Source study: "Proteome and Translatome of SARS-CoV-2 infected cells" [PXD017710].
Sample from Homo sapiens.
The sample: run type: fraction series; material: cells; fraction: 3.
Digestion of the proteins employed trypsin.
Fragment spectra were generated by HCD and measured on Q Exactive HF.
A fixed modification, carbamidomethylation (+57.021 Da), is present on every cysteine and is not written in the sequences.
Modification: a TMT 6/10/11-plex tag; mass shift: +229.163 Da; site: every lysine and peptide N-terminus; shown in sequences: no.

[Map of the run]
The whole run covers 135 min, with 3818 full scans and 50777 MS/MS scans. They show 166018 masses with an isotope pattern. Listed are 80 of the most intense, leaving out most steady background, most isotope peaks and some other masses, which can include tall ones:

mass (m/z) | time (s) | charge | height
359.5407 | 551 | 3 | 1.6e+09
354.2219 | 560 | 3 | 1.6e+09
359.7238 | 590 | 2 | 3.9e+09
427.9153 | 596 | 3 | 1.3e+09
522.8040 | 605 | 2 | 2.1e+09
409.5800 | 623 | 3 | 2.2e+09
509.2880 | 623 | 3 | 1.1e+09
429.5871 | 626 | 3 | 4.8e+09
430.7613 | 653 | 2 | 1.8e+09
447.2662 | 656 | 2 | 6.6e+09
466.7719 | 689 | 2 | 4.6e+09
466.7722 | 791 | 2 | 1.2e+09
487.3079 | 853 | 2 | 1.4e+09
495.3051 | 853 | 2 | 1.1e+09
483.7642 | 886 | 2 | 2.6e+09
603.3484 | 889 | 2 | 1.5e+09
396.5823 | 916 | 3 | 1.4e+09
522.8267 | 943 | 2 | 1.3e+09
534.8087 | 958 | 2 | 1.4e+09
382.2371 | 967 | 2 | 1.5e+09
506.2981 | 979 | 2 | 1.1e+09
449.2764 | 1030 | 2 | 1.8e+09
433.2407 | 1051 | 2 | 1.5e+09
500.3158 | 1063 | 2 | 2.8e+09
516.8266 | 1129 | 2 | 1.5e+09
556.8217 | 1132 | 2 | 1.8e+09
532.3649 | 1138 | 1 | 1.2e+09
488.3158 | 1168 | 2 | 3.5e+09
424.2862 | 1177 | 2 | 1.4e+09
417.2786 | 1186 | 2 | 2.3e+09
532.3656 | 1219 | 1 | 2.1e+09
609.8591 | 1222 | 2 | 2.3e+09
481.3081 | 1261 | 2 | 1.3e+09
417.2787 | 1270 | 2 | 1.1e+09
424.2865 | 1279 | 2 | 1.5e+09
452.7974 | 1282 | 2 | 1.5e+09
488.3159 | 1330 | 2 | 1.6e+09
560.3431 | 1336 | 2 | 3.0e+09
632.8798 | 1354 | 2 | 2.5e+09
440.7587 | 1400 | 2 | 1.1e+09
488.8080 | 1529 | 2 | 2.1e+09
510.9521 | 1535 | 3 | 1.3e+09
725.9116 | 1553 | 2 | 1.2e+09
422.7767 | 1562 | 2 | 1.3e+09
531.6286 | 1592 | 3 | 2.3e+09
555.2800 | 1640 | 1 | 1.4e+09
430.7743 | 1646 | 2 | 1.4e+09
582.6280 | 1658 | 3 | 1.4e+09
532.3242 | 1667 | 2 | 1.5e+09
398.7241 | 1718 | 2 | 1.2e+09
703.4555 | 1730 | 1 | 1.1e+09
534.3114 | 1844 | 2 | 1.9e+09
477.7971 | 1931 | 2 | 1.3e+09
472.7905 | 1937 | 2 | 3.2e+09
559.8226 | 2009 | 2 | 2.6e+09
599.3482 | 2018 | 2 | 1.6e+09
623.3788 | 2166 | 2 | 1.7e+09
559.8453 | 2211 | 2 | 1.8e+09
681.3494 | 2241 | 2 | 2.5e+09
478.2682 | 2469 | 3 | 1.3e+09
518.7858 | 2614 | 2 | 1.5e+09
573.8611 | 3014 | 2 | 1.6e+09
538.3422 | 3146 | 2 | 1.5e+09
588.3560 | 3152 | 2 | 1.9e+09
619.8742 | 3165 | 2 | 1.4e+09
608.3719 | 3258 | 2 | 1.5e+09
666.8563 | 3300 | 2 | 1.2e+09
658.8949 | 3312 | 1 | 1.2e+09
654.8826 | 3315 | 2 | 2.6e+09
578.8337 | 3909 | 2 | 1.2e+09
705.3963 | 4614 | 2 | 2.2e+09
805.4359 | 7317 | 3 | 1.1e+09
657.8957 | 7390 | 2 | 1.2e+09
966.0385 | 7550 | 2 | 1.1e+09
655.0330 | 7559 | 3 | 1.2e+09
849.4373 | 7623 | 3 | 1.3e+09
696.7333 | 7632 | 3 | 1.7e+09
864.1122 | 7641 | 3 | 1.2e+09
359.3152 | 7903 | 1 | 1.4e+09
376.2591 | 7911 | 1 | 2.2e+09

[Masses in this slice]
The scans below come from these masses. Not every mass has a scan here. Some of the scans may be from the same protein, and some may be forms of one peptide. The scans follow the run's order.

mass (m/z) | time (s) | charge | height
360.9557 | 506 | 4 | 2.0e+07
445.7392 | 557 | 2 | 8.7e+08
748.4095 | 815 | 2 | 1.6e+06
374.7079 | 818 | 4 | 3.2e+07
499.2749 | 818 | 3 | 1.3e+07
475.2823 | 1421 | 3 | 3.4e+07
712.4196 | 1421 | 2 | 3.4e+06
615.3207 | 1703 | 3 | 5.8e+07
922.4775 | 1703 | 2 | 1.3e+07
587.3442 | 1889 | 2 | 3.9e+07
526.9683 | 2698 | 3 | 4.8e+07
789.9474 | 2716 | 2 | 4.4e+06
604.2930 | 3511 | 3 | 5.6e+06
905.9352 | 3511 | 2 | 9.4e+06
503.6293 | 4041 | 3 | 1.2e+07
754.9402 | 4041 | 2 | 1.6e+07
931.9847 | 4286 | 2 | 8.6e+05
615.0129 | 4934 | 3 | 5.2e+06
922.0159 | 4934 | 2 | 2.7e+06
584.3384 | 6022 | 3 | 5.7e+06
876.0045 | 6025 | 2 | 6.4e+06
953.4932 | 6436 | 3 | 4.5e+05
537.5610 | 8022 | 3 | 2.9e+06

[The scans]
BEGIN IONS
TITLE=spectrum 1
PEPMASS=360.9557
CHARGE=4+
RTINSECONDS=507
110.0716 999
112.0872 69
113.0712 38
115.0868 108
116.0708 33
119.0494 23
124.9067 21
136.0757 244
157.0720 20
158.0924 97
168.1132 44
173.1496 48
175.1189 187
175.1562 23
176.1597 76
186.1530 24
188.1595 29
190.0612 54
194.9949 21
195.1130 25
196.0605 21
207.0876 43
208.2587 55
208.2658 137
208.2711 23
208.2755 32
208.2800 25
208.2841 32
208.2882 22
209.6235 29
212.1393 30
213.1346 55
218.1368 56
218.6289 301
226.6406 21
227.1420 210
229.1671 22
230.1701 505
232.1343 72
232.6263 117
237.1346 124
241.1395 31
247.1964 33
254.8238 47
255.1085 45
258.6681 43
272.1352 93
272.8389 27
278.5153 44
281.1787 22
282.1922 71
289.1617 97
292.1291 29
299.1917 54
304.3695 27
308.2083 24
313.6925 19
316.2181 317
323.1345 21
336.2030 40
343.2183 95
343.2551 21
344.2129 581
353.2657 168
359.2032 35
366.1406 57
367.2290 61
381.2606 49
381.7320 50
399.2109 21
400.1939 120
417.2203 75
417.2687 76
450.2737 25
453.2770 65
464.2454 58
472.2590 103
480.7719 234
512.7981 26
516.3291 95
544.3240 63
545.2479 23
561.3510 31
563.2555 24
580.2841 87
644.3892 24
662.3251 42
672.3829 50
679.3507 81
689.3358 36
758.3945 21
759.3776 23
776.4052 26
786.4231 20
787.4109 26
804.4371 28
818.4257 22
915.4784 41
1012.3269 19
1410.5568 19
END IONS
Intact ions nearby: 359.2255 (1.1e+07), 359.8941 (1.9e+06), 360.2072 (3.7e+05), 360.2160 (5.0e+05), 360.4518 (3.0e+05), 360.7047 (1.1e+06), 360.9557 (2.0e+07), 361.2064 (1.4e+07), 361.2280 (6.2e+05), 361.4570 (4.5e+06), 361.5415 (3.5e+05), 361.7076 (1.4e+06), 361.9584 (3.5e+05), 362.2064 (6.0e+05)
Putative peptide: NHPR(me2)VYQNR (more likely than not)
Protein: Thyroid hormone receptor-associated protein 3 (THRAP3, Q9Y2W1), if the peptide is right
Assignments:
ion	m/z
y1	175.1189
y2	289.1617
y3	417.2203
y4	580.2841
y5	679.3507
y7^2+	480.7719
b1	344.2129
b2^2+	241.1395
b4^2+	381.7320
b4^3+	254.8238
b6^2+	512.7981
y1-NH3	158.0924
y2-NH3	272.1352
y3-H2O	399.2109
y3-NH3	400.1939
y4-NH3	563.2555
y5-NH3	662.3251
y7-NH3^2+	472.2590
b2-NH3	464.2454
b2-H2O^2+	232.1343
b2-NH3^2+	232.6263
a1	316.2181
a2	453.2770
int PR(me2)	282.1922
int YQ	292.1291
int PR(me2)V	381.2606
int PR(me2)VY	544.3240
int PR(me2)VYQ	672.3829
int PR(me2)VYQN	786.4231
imm. H	110.0716
imm. R-NH3	112.0872
imm. Y	136.0757
cleaved tag	230.1701

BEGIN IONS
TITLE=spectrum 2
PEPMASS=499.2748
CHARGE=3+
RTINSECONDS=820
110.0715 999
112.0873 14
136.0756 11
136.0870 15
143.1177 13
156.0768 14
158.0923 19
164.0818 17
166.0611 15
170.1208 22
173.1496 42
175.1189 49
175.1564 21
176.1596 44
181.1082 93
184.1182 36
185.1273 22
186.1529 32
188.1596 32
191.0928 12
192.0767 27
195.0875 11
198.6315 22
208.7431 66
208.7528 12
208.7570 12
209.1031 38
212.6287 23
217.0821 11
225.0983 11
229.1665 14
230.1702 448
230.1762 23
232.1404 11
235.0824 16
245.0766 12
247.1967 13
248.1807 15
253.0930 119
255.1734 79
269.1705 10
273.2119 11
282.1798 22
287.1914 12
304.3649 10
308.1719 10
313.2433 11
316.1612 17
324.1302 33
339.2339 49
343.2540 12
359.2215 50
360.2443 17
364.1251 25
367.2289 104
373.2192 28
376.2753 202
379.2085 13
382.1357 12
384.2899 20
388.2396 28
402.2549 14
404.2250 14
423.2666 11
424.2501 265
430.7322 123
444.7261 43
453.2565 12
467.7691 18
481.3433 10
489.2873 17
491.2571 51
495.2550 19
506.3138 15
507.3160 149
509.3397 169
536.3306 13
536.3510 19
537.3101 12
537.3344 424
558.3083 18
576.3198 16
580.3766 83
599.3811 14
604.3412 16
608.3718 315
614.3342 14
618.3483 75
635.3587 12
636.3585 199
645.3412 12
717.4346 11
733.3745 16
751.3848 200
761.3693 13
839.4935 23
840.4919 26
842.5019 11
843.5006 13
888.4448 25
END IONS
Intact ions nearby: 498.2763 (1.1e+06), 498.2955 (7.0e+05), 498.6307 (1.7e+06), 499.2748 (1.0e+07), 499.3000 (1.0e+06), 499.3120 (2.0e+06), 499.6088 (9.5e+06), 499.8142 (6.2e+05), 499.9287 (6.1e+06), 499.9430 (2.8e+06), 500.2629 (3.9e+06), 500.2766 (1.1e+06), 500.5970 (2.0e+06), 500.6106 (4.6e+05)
Putative peptide: HGLAHDEMK (almost certain)
Protein: Thyroid hormone receptor-associated protein 3 (THRAP3, Q9Y2W1)
Assignments:
ion	m/z
y1	376.2753
y2	507.3160
y3	636.3585
y4	751.3848
y5	888.4448
y5^2+	444.7261
b1	367.2289
b1^2+	184.1182
b2	424.2501
b2^2+	212.6287
b3	537.3344
b3^2+	269.1705
b4	608.3718
b5^2+	373.2192
b6^2+	430.7322
b7^2+	495.2550
y3-H2O	618.3483
y4-H2O	733.3745
a1	339.2339
a3	509.3397
a4	580.3766
int AH-CO	181.1082
int LA	185.1273
int AH	209.1031
int DE-CO	217.0821
int HD-CO	225.0983
int DE	245.0766
int HD	253.0930
int AHD	324.1302
int HDE-H2O	364.1251
int GLAH	379.2085
int HDE	382.1357
imm. H	110.0715
cleaved tag	230.1702

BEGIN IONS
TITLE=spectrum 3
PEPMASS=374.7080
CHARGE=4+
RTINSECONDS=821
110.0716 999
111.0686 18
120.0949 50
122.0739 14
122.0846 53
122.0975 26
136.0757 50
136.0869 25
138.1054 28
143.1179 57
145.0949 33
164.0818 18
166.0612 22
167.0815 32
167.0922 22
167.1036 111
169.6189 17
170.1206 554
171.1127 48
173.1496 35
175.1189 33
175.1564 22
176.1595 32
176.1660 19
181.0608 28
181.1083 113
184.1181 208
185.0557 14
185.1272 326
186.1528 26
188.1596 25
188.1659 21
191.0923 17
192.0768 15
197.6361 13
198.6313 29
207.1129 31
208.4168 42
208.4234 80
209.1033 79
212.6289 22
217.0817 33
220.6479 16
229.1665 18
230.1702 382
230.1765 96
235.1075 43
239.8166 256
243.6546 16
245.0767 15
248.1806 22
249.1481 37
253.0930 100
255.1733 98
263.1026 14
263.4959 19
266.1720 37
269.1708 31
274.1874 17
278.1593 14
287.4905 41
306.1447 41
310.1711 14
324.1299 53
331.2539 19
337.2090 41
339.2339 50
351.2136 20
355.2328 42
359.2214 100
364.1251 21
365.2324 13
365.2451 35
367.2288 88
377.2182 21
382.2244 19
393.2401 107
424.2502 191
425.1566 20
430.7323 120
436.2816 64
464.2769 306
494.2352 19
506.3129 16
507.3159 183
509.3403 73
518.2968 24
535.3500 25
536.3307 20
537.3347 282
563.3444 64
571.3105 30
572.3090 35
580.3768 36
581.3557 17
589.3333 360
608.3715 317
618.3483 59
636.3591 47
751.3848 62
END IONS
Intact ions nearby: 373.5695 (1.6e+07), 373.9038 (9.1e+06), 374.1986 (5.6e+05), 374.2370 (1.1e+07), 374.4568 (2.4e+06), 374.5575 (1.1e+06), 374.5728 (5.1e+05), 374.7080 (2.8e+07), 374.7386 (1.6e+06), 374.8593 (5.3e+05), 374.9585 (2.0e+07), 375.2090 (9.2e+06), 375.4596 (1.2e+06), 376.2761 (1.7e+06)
Same neutral mass as scan 2, at another charge and at about the same time. Shared peaks include scan 2's b2^2+, b3, b3^2+, b4, b6^2+, y2, y3 and y4.
Putative peptide: HGLAHDEMK (almost certain)
Protein: Thyroid hormone receptor-associated protein 3 (THRAP3, Q9Y2W1)
Assignments:
ion	m/z
y2	507.3159
y3	636.3591
y4	751.3848
b1	367.2288
b1^2+	184.1181
b2	424.2502
b2^2+	212.6289
b3	537.3347
b3^2+	269.1708
b4	608.3715
b5^3+	249.1481
b6^2+	430.7323
b6^3+	287.4905
y3-H2O	618.3483
y3-NH3^2+	310.1711
a1	339.2339
a3	509.3403
a4	580.3768
int AHD	324.1299
imm. H	110.0716
cleaved tag	230.1702

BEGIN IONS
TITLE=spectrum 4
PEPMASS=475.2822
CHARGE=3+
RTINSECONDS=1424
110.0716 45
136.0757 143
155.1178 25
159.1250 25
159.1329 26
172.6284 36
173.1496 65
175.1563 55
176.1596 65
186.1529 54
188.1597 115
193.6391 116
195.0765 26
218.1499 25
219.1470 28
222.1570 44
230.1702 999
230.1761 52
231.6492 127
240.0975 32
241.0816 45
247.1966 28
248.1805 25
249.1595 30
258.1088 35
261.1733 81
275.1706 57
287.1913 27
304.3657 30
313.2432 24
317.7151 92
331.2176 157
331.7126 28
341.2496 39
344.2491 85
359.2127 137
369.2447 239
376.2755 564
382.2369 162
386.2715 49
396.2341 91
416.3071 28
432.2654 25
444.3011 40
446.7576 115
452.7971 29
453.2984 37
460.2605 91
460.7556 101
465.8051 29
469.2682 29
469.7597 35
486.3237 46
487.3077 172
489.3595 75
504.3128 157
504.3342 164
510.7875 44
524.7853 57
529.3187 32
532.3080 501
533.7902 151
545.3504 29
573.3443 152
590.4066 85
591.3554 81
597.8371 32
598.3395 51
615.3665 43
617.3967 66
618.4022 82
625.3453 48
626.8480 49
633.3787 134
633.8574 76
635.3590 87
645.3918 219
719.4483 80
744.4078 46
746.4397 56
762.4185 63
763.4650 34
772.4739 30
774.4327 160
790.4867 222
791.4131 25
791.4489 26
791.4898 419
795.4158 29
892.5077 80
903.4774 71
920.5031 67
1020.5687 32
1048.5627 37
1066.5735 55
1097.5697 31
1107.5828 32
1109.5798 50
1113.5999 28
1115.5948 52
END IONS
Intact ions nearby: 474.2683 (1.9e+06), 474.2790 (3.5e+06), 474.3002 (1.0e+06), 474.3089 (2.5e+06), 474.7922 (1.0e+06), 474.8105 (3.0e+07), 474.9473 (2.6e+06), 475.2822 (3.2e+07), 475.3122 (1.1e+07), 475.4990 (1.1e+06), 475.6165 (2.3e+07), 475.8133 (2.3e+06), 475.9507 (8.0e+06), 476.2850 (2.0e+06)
Putative peptide: RYLEEQK (almost certain)
Protein: Thyroid hormone receptor-associated protein 3 (THRAP3, Q9Y2W1)
Assignments:
ion	m/z
y1	376.2755
y2	504.3342
y3	633.3787
y4	762.4185
b1	386.2715
b1^2+	193.6391
b2^2+	275.1706
b3^2+	331.7126
b4^2+	396.2341
b5	920.5031
b5^2+	460.7556
b6	1048.5627
b6^2+	524.7853
y2-H2O	486.3237
y2-NH3	487.3077
y3-H2O	615.3665
y4-H2O	744.4078
b2-NH3	532.3080
b3-NH3	645.3918
b4-NH3	774.4327
b5-NH3	903.4774
a5	892.5077
a6	1020.5687
imm. Y	136.0757
cleaved tag	230.1702

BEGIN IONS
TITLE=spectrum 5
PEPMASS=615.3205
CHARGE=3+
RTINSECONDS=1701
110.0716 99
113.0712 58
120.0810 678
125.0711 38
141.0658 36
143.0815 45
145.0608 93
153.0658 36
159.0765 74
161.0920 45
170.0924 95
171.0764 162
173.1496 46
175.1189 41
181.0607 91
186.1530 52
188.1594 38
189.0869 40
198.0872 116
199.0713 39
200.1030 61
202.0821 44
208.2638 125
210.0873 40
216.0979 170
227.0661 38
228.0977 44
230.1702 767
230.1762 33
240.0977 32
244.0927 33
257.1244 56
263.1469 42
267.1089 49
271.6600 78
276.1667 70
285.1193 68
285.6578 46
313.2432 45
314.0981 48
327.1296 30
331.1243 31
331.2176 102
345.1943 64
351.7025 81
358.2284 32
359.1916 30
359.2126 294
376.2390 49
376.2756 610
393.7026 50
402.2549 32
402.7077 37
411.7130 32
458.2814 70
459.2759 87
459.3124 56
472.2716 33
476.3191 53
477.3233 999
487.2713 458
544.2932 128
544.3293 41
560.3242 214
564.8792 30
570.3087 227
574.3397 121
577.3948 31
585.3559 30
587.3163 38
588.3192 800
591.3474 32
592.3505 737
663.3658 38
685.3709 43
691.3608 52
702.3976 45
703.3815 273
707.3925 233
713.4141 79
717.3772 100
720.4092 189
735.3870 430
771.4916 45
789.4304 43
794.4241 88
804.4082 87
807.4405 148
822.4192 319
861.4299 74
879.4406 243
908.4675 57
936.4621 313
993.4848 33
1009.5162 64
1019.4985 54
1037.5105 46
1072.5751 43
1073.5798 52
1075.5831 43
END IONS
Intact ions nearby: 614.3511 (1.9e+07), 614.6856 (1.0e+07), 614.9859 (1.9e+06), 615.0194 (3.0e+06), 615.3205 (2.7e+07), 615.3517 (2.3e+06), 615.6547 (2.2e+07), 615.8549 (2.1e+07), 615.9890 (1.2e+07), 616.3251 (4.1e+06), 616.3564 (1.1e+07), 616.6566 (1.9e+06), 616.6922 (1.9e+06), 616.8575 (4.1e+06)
Putative peptide: EQTFSGGTSQDTK (almost certain)
Protein: Thyroid hormone receptor-associated protein 3 (THRAP3, Q9Y2W1)
Assignments:
ion	m/z
y1	376.2756
y2	477.3233
y3	592.3505
y4	720.4092
y5	807.4405
b1	359.2126
b2	487.2713
b3	588.3192
b4	735.3870
b5	822.4192
b6	879.4406
b7	936.4621
b8	1037.5105
y2-H2O	459.3124
y3-H2O	574.3397
y4-H2O	702.3976
y4-NH3	703.3815
y4-H2O^2+	351.7025
y5-H2O	789.4304
b3-H2O	570.3087
b4-H2O	717.3772
b5-H2O	804.4082
b6-H2O	861.4299
b8-H2O	1019.4985
a1	331.2176
a2	459.2759
a3	560.3242
a4	707.3925
a5	794.4241
a7	908.4675
a8	1009.5162
int GT-H2O	141.0658
int SG	145.0608
int GT	159.0765
int TS-CO	161.0920
int TS-H2O	171.0764
int TS	189.0869
int SQ-H2O	198.0872
int SGG	202.0821
int SQ	216.0979
int QD	244.0927
int SQD	331.1243
imm. F	120.0810
cleaved tag	230.1702

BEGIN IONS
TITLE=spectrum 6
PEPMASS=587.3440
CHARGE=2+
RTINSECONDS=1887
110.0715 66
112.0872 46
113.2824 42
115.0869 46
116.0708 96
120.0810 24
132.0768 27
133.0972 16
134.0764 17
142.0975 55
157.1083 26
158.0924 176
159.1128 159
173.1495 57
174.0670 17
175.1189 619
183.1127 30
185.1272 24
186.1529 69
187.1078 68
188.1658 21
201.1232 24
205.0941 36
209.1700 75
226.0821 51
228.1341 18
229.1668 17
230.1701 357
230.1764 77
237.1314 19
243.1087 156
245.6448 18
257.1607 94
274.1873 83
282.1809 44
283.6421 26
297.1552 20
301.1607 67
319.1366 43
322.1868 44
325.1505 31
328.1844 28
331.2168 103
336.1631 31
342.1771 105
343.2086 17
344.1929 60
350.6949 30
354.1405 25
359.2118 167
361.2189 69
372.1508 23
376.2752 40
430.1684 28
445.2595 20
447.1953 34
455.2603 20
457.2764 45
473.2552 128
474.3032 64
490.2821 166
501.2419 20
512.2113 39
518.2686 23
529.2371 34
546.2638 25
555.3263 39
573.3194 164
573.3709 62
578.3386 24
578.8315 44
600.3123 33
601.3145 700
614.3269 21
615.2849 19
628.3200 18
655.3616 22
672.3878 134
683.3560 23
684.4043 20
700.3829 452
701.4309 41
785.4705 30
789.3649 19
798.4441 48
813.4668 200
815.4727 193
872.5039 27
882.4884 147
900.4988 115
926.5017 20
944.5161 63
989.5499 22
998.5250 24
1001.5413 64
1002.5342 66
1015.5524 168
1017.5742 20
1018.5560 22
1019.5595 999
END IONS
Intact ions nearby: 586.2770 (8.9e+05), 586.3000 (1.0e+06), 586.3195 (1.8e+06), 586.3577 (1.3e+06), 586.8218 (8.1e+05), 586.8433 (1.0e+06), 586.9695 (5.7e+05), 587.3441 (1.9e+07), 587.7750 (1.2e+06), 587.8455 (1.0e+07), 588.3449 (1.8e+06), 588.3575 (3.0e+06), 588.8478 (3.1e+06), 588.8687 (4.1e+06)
Putative peptide: ENQVLSVR (almost certain)
Protein: Bone marrow stromal antigen 2 (BST2, Q10589)
Assignments:
ion	m/z
y1	175.1189
y2	274.1873
y3	361.2189
y4	474.3032
y5	573.3709
y6	701.4309
y7	815.4727
b1	359.2118
b2	473.2552
b3	601.3145
b4	700.3829
b5	813.4668
b6	900.4988
y1-H2O	157.1083
y1-NH3	158.0924
y2-NH3	257.1607
y3-H2O	343.2086
y3-NH3	344.1929
y4-NH3	457.2764
y6-NH3	684.4043
y7-NH3	798.4441
b4-NH3	683.3560
b6-H2O	882.4884
a1	331.2168
a2	445.2595
a3	573.3194
a4	672.3878
a5	785.4705
a6	872.5039
prec-H2O^2+	578.3386
prec-NH3^2+	578.8315
int SV-CO	159.1128
int LS-H2O	183.1127
int SV	187.1078
int LS	201.1232
int QV	228.1341
int NQ	243.1087
int NQV	342.1771
int NQVL	455.2603
imm. R-NH3	112.0872
cleaved tag	230.1701

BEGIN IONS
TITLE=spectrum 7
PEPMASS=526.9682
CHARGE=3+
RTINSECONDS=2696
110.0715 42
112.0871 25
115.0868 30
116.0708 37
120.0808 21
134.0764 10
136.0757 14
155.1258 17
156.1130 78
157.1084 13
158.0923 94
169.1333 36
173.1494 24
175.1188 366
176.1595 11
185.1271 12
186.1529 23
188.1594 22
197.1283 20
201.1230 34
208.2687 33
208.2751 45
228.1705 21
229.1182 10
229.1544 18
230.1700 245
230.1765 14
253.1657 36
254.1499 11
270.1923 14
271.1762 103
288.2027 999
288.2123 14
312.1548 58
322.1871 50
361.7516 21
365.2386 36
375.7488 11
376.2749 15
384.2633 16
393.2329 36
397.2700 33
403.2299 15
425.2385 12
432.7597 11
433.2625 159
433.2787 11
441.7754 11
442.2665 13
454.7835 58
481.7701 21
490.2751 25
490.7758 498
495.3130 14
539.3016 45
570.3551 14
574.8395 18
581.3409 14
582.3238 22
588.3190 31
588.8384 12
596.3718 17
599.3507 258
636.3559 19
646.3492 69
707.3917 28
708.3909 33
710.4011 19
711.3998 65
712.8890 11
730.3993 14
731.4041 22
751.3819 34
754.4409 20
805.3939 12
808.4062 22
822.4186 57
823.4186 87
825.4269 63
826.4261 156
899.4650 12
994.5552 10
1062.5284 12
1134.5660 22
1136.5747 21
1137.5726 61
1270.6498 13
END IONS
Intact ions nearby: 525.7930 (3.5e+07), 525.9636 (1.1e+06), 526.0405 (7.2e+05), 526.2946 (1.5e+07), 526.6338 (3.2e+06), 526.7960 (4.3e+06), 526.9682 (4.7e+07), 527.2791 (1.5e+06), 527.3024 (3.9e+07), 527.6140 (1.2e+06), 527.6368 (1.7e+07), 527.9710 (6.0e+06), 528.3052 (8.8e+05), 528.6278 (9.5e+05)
Putative peptide: YKDDPVDLR (almost certain)
Protein: Thyroid hormone receptor-associated protein 3 (THRAP3, Q9Y2W1)
Assignments:
ion	m/z
y1	175.1188
y2	288.2027
y3	403.2299
y5	599.3507
b1	393.2329
b2^2+	375.7488
b3^2+	433.2625
b4^2+	490.7758
b5^2+	539.3016
b6^2+	588.8384
b7^2+	646.3492
y1-H2O	157.1084
y1-NH3	158.0923
y2-H2O	270.1923
y2-NH3	271.1762
y5-H2O	581.3409
y5-NH3	582.3238
b4-H2O^2+	481.7701
a1	365.2386
int PV-CO	169.1333
int PV	197.1283
int DL-CO	201.1230
int DL	229.1182
int DPV	312.1548
int PVDL	425.2385
int KDD	588.3190
imm. R-NH3	112.0871
imm. Y	136.0757
cleaved tag	230.1700

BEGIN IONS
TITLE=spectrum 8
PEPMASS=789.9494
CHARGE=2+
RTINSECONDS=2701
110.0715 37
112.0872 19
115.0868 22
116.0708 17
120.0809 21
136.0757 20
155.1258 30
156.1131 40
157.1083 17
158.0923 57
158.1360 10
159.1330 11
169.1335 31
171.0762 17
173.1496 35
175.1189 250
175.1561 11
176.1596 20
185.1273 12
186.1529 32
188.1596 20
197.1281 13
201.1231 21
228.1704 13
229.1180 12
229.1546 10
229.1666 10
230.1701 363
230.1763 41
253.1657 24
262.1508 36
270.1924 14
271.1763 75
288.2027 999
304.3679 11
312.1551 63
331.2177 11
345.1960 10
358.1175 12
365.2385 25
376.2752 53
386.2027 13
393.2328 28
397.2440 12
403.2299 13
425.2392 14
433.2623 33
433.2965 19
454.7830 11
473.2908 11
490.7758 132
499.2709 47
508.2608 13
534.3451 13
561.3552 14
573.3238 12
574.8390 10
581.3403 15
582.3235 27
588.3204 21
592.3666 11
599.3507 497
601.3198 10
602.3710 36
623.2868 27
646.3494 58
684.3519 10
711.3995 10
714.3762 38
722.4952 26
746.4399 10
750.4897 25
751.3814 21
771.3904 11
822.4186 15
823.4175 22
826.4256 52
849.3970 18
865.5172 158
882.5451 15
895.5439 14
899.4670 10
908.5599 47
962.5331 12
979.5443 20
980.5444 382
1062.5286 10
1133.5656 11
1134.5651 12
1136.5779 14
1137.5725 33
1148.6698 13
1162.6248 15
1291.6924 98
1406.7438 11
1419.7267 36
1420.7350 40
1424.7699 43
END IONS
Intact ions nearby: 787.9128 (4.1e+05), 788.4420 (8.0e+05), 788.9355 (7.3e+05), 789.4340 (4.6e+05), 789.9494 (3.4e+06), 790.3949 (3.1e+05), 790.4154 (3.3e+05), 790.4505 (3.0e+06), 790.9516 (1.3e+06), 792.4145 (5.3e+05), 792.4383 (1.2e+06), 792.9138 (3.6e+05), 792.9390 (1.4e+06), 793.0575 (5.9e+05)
Same neutral mass as scan 7, in a different charge state and at about the same time. The peaks in common include scan 7's b1, b4^2+, b7^2+, y1, y2, y3 and y5.
Putative peptide: YKDDPVDLR (almost certain)
Protein: Thyroid hormone receptor-associated protein 3 (THRAP3, Q9Y2W1)
Assignments:
ion	m/z
y1	175.1189
y2	288.2027
y3	403.2299
y5	599.3507
y6	714.3762
b1	393.2328
b2	750.4897
b3	865.5172
b4	980.5444
b4^2+	490.7758
b7	1291.6924
b7^2+	646.3494
y1-H2O	157.1083
y1-NH3	158.0923
y2-H2O	270.1924
y2-NH3	271.1763
y3-NH3	386.2027
y5-H2O	581.3403
y5-NH3	582.3235
b4-H2O	962.5331
a1	365.2385
a2	722.4952
int PV-CO	169.1335
int PV	197.1281
int DL-CO	201.1231
int DL	229.1180
int DPV	312.1551
int PVDL	425.2392
int KD	473.2908
int KDD	588.3204
imm. R-NH3	112.0872
imm. Y	136.0757
cleaved tag	230.1701

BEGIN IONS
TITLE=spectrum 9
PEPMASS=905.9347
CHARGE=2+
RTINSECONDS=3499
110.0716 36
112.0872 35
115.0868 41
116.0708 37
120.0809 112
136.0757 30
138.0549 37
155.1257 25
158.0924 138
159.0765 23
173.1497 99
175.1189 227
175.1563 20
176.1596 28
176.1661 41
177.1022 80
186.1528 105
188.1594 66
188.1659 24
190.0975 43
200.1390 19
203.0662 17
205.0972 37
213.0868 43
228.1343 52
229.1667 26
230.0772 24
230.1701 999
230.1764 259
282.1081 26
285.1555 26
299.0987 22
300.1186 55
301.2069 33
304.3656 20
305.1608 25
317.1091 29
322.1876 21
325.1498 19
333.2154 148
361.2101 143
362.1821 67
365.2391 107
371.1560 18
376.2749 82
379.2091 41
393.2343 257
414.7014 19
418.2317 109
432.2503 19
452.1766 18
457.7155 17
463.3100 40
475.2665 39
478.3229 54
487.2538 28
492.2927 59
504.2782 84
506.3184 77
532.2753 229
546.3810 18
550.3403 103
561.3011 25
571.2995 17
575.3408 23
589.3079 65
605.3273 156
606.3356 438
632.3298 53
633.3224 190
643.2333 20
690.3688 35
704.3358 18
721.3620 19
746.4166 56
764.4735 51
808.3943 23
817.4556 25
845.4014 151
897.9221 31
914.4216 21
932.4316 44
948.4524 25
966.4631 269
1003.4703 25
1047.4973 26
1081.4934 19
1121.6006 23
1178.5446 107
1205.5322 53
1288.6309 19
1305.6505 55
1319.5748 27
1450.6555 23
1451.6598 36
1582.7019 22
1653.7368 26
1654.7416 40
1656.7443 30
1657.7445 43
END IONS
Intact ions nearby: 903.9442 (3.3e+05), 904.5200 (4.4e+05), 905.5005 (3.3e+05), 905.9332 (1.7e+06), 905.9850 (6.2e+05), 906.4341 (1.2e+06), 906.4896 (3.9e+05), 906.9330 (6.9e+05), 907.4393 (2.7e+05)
Putative peptide: MGNTPDSASDNLGFR (almost certain)
Protein: Inactive C-alpha-formylglycine-generating enzyme 2 (SUMF2, Q8NBJ7)
Assignments:
ion	m/z
y1	175.1189
y2	322.1876
y3	379.2091
y4	492.2927
y5	606.3356
y6	721.3620
y7	808.3943
y9	966.4631
y10	1081.4934
y11	1178.5446
y14	1450.6555
b1	361.2101
b2	418.2317
b3	532.2753
b4	633.3224
b6	845.4014
b7	932.4316
b8	1003.4703
b10	1205.5322
b11	1319.5748
y1-NH3	158.0924
y2-NH3	305.1608
y3-NH3	362.1821
y4-NH3	475.2665
y5-NH3	589.3079
y6-NH3	704.3358
y9-H2O	948.4524
b7-H2O	914.4216
a1	333.2154
a3	504.2782
a4	605.3273
int SA	159.0765
int GF-CO	177.1022
int NL-CO	200.1390
int DS	203.0662
int GF	205.0972
int PD	213.0868
int NL	228.1343
int DN	230.0772
int PDS-H2O	282.1081
int NLG	285.1555
int SDN-H2O	299.0987
int PDS	300.1186
int SDN	317.1091
int PDSA	371.1560
imm. R-NH3	112.0872
imm. F	120.0809
cleaved tag	230.1701
y14 M+1	1451.6598

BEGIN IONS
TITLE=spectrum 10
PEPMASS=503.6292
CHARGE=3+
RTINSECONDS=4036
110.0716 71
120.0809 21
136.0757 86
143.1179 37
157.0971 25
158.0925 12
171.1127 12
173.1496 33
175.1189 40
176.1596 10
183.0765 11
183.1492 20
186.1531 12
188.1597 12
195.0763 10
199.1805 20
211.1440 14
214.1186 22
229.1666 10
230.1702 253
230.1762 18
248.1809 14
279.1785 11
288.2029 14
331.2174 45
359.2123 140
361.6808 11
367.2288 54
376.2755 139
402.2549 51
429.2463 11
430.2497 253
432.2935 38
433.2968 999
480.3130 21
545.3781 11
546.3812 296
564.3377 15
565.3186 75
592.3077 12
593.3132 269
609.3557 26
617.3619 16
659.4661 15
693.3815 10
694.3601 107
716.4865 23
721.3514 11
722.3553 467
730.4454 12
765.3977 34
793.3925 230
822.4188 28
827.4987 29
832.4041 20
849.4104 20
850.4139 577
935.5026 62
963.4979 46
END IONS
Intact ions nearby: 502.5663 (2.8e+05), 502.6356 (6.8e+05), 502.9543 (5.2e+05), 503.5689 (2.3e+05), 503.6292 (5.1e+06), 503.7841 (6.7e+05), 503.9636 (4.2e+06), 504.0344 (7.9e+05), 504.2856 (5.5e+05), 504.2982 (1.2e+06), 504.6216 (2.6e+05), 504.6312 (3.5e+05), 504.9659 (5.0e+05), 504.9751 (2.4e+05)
Putative peptide: EAYEAGLIGK (almost certain)
Protein: NADH dehydrogenase [ubiquinone] flavoprotein 1, mitochondrial (NDUFV1, P49821)
Assignments:
ion	m/z
y1	376.2755
y2	433.2968
y3	546.3812
y4	659.4661
y5	716.4865
b1	359.2123
b2	430.2497
b3	593.3132
b4	722.3553
b5	793.3925
b6	850.4139
b7	963.4979
b6-H2O	832.4041
a1	331.2174
a2	402.2549
a3	565.3186
a4	694.3601
a5	765.3977
a6	822.4188
a7	935.5026
int GL-CO	143.1179
int GL	171.1127
imm. Y	136.0757
cleaved tag	230.1702
Looks chimeric with: HLEINPDHPIVETLR (4+, m/z 503.78): y1 175.1189, y2 288.2029, b2 480.3130, b3 609.3557, y5 617.3619, y6 730.4454, y7 827.4987

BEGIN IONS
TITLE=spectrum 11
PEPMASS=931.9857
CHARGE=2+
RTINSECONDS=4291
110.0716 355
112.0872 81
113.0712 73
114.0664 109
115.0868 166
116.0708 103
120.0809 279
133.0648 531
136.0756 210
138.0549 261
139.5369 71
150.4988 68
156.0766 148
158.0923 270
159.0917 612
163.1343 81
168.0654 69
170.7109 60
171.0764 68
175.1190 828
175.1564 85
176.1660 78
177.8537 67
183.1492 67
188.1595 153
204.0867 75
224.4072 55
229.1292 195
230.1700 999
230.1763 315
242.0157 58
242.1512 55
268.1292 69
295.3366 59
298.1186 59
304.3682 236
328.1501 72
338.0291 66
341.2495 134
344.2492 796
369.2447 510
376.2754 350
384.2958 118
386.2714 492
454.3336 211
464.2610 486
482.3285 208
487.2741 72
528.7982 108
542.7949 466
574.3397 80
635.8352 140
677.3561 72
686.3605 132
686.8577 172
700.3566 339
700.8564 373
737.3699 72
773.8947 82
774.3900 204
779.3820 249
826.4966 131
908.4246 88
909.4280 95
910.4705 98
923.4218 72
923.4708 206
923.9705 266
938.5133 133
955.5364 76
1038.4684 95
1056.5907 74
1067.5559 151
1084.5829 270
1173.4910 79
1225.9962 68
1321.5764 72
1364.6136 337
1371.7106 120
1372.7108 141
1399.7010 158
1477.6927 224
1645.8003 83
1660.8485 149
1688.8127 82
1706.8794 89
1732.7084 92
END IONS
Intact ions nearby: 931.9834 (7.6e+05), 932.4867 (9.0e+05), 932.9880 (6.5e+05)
Putative peptide: RLPTEEEWEFAAR (almost certain)
Protein: Inactive C-alpha-formylglycine-generating enzyme 2 (SUMF2, Q8NBJ7)
Assignments:
ion	m/z
y1	175.1190
y4	464.2610
y6	779.3820
y7	908.4246
y11	1364.6136
y12	1477.6927
b1	386.2714
b5	826.4966
b6	955.5364
b7	1084.5829
b7^2+	542.7949
b8^2+	635.8352
b9	1399.7010
b9^2+	700.3566
b10^2+	773.8947
y1-NH3	158.0923
y2-NH3	229.1292
b2-NH3	482.3285
b6-NH3	938.5133
b7-NH3	1067.5559
a7	1056.5907
a9	1371.7106
prec-NH3^2+	923.4708
int PTE	328.1501
imm. R-NH3	112.0872
imm. F	120.0809
imm. W	159.0917
cleaved tag	230.1700
b9^2+ M+1	700.8564
y7 M+1	909.4280
prec-NH3^2+ M+1	923.9705
a9 M+1	1372.7108

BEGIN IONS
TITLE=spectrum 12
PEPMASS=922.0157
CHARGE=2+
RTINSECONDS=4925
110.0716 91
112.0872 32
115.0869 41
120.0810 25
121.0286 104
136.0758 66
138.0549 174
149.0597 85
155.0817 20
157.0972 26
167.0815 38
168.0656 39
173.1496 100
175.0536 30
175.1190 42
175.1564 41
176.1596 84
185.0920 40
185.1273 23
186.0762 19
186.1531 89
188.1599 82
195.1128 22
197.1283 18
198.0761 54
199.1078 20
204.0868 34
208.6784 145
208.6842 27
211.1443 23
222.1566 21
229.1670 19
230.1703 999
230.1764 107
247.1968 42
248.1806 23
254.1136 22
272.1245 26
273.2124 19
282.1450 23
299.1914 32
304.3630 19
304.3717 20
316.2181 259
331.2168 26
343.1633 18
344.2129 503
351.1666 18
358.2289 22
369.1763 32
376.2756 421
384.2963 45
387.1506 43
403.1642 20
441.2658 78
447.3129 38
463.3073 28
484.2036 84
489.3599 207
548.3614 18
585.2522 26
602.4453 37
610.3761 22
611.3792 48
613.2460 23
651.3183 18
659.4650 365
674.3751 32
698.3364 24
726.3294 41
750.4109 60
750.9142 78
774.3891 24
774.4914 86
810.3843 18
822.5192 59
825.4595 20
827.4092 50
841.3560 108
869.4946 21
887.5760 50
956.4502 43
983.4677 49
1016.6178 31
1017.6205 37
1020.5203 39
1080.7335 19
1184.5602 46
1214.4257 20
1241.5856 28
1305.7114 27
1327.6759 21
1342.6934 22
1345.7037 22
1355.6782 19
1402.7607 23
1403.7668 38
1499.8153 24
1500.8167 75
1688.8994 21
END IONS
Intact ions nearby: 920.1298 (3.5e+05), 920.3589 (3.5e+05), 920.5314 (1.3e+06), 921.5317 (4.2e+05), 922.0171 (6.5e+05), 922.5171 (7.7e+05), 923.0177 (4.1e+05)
Putative peptide: NPPSSDELDGIIK (almost certain)
Protein: Conserved oligomeric Golgi complex subunit 5 (COG5, Q9UP83)
Assignments:
ion	m/z
y1	376.2756
y2	489.3599
y3	602.4453
y4	659.4650
y5	774.4914
y6	887.5760
y7	1016.6178
y10	1305.7114
y11	1402.7607
y12	1499.8153
y12^2+	750.4109
b1	344.2129
b2	441.2658
b6	827.4092
b7	956.4502
b9	1184.5602
b10	1241.5856
b6-NH3	810.3843
a1	316.2181
int PSS-H2O	254.1136
int PSS	272.1245
int PPS	282.1450
int PPSS	369.1763
int PSSD	387.1506
int PPSSD	484.2036
int PPSSDE	613.2460
cleaved tag	230.1703
y12^2+ M+1	750.9142
y7 M+1	1017.6205
y11 M+1	1403.7668

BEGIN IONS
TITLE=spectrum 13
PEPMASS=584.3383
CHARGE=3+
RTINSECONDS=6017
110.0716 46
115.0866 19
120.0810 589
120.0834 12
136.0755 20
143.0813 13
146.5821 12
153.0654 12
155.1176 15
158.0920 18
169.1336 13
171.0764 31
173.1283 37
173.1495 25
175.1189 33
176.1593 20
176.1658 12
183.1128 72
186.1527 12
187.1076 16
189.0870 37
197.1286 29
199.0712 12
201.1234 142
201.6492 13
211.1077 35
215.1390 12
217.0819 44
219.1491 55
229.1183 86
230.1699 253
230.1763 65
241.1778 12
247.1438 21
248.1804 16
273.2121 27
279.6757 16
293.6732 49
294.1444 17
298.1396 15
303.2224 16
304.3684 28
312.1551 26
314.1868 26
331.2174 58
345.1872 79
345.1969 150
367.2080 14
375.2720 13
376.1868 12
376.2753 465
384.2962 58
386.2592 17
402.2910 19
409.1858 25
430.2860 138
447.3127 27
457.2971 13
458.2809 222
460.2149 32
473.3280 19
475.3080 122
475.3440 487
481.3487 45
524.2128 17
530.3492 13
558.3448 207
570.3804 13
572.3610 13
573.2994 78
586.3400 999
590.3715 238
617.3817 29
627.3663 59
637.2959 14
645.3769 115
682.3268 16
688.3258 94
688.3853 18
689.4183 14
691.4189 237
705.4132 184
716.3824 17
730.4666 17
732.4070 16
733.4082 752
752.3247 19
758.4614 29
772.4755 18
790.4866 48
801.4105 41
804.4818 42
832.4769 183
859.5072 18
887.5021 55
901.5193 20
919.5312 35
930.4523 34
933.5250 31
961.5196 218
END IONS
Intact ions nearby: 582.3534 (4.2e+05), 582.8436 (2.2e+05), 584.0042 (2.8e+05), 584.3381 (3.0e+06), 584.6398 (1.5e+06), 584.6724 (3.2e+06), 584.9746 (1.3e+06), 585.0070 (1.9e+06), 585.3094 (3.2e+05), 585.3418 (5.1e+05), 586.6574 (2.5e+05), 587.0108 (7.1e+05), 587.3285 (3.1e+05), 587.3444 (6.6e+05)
Putative peptide: DLQFVEVTDVK (almost certain)
Protein: Fibronectin (FN1, P02751)
Assignments:
ion	m/z
y1	376.2753
y2	475.3440
y3	590.3715
y4	691.4189
y5	790.4866
y6	919.5312
b1	345.1969
b2	458.2809
b3	586.3400
b4	733.4082
b5	832.4769
b6	961.5196
y3-H2O	572.3610
y5-H2O	772.4755
y6-H2O	901.5193
b4-NH3	716.3824
a2	430.2860
a3	558.3448
a4	705.4132
a5	804.4818
a6	933.5250
int VT-CO	173.1283
int VT-H2O	183.1128
int TD-CO	189.0870
int TD-H2O	199.0712
int VT	201.1234
int VE-H2O	211.1077
int TD	217.0819
int FV-CO	219.1491
int VE	229.1183
int FV	247.1438
int FVE	376.1868
imm. F	120.0810
cleaved tag	230.1699
Looks chimeric with: TVQSLEIDLDSM(ox)R (3+, m/z 584.64): y1 175.1189, y3 409.1858, y4 524.2128, y5 637.2959, b4 645.3769, y6 752.3247, b5 758.4614, b6 887.5021

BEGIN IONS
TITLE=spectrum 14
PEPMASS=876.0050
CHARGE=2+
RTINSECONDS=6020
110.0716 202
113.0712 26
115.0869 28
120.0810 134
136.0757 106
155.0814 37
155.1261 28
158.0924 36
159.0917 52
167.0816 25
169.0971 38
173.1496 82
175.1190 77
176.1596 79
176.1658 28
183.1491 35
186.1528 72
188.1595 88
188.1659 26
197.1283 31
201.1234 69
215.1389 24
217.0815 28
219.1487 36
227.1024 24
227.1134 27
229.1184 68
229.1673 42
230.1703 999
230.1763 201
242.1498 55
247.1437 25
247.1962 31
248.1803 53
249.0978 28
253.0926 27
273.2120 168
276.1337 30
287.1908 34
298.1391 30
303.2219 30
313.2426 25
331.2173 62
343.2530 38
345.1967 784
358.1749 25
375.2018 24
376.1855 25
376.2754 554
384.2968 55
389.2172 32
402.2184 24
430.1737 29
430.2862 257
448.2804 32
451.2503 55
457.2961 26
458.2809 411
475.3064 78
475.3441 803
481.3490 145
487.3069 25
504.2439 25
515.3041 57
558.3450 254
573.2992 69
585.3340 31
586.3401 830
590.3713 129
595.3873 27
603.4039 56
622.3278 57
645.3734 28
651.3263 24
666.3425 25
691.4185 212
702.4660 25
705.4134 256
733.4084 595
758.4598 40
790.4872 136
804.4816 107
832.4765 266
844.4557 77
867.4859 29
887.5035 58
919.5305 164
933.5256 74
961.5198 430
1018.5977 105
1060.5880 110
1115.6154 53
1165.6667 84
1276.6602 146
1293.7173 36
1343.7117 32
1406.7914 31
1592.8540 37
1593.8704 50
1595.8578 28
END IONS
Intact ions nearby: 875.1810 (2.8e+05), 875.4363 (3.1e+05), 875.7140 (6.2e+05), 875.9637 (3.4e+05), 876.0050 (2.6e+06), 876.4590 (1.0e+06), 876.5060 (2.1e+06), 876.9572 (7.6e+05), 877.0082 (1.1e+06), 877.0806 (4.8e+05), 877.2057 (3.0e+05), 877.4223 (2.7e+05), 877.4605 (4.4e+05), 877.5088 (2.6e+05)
The same neutral mass as scan 13, at another charge and at about the same time. The peaks in common include that scan's b5, b6, y1, y2, y3, y4, y5 and y6.
Putative peptide: DLQFVEVTDVK (almost certain)
Protein: Fibronectin (FN1, P02751)
Assignments:
ion	m/z
y1	376.2754
y2	475.3441
y3	590.3713
y4	691.4185
y5	790.4872
y6	919.5305
y7	1018.5977
y8	1165.6667
y9	1293.7173
b1	345.1967
b2	458.2809
b3	586.3401
b4	733.4084
b5	832.4765
b6	961.5198
b7	1060.5880
b9	1276.6602
a2	430.2862
a3	558.3450
a4	705.4134
a5	804.4816
a6	933.5256
prec-NH3^2+	867.4859
int VT	201.1234
int TD	217.0815
int FV-CO	219.1487
int VE	229.1184
int LQ	242.1498
int FV	247.1437
int QF	276.1337
int FVE-H2O	358.1749
int QFV	375.2018
int FVE	376.1855
int LQF	389.2172
int QFVE	504.2439
imm. F	120.0810
cleaved tag	230.1703

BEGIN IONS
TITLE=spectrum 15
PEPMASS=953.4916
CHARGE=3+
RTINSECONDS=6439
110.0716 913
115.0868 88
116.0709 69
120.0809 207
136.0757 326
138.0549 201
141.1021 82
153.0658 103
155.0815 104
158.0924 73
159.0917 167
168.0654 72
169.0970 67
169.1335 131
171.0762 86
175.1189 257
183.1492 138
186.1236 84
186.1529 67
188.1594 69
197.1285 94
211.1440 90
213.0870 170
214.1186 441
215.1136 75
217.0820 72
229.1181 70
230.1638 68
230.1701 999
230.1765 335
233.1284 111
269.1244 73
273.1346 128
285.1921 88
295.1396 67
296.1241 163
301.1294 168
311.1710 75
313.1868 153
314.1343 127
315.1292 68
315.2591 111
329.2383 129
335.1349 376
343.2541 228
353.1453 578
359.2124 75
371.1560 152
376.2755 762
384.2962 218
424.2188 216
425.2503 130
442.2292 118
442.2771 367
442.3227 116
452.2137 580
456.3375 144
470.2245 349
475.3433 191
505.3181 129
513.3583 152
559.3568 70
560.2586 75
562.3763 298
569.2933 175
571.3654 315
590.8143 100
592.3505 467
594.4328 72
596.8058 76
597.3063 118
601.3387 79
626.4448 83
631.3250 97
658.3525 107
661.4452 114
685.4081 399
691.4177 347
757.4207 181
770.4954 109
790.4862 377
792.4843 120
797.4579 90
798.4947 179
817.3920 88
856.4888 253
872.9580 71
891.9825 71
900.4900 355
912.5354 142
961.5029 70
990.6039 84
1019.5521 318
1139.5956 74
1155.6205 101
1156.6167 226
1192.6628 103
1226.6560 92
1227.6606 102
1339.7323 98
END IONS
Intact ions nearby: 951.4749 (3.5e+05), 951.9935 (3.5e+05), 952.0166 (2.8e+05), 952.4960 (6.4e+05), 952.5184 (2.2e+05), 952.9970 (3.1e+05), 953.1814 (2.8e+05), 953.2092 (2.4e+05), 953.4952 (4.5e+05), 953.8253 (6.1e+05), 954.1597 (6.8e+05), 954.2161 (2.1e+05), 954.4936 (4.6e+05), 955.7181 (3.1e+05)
Putative peptide: LLDNLNQDAPDTYHYVVSEPLGR (almost certain)
Protein: Deoxyribonuclease-1 (DNASE1, P24855)
Assignments:
ion	m/z
y1	175.1189
y4	442.2771
y6	658.3525
y7	757.4207
y8	856.4888
y9	1019.5521
y10	1156.6167
b1	343.2541
b2	456.3375
b3	571.3654
b4	685.4081
b5	798.4947
b6	912.5354
b8	1155.6205
b9	1226.6560
y1-NH3	158.0924
y2-NH3	215.1136
y4-NH3	425.2503
a1	315.2591
a5	770.4954
int PDT-H2O	296.1241
int PDT	314.1343
int QDA	315.1292
imm. H	110.0716
imm. Y	136.0757
cleaved tag	230.1701
b9 M+1	1227.6606

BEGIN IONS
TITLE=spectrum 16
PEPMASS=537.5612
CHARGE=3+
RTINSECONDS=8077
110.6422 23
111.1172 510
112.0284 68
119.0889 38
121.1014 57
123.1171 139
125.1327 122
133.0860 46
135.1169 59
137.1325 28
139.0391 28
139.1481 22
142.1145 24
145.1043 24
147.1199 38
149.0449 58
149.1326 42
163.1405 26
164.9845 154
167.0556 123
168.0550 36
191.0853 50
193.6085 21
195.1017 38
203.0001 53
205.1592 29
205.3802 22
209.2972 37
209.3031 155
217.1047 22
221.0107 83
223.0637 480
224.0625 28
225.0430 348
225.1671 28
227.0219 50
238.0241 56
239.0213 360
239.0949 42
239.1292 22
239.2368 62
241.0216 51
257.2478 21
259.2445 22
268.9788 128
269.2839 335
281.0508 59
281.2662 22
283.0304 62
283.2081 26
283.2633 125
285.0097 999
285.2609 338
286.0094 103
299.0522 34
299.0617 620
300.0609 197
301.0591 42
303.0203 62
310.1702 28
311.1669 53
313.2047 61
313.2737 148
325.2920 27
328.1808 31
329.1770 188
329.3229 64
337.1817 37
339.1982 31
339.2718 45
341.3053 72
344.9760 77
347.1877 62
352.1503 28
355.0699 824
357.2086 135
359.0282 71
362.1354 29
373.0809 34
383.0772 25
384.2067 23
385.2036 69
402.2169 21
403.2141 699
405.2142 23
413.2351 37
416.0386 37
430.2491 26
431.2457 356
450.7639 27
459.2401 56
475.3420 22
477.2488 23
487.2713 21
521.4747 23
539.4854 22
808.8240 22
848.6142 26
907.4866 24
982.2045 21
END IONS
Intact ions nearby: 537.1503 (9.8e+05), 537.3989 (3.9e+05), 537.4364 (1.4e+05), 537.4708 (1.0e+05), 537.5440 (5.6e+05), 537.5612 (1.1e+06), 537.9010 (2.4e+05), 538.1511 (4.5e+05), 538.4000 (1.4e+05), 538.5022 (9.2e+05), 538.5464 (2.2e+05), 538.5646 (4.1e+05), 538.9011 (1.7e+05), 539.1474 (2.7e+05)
Putative peptide: no reliable match

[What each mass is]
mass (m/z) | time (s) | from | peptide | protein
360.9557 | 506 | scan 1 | NHPR(me2)VYQNR (uncertain) | THRAP3, if the peptide is right
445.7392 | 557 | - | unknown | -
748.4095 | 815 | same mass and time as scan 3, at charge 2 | HGLAHDEMK | THRAP3
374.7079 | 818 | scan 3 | HGLAHDEMK | THRAP3
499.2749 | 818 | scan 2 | HGLAHDEMK | THRAP3
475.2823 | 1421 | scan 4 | RYLEEQK | THRAP3
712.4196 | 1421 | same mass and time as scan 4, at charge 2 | RYLEEQK | THRAP3
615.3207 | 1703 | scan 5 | EQTFSGGTSQDTK | THRAP3
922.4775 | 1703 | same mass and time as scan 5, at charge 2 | EQTFSGGTSQDTK | THRAP3
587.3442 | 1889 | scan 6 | ENQVLSVR | BST2
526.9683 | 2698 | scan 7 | YKDDPVDLR | THRAP3
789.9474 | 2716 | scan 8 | YKDDPVDLR | THRAP3
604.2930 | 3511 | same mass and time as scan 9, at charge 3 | MGNTPDSASDNLGFR | SUMF2
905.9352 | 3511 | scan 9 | MGNTPDSASDNLGFR | SUMF2
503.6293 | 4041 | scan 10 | EAYEAGLIGK | NDUFV1
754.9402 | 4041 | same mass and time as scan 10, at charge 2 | EAYEAGLIGK | NDUFV1
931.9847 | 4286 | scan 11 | RLPTEEEWEFAAR | SUMF2
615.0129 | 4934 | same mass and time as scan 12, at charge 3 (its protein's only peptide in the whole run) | NPPSSDELDGIIK | COG5 (rests on one peptide)
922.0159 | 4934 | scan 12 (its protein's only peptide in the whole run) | NPPSSDELDGIIK | COG5 (rests on one peptide)
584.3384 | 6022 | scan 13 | DLQFVEVTDVK | FN1
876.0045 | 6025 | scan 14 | DLQFVEVTDVK | FN1
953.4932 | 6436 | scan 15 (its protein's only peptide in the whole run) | LLDNLNQDAPDTYHYVVSEPLGR | DNASE1 (rests on one peptide)
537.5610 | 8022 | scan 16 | unknown | -

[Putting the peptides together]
- Scans 2, 3, 4, 5, 7 and 8: 4 peptides of Thyroid hormone receptor-associated protein 3 (THRAP3, Q9Y2W1). These scans cover residues 203-215, 347-353, 689-697 and 710-718 of its 955 residues. Scan 1 may belong here too.
- Scans 9 and 11: 2 peptides of Inactive C-alpha-formylglycine-generating enzyme 2 (SUMF2, Q8NBJ7). These scans cover residues 162-174 and 275-289 of its 301 residues.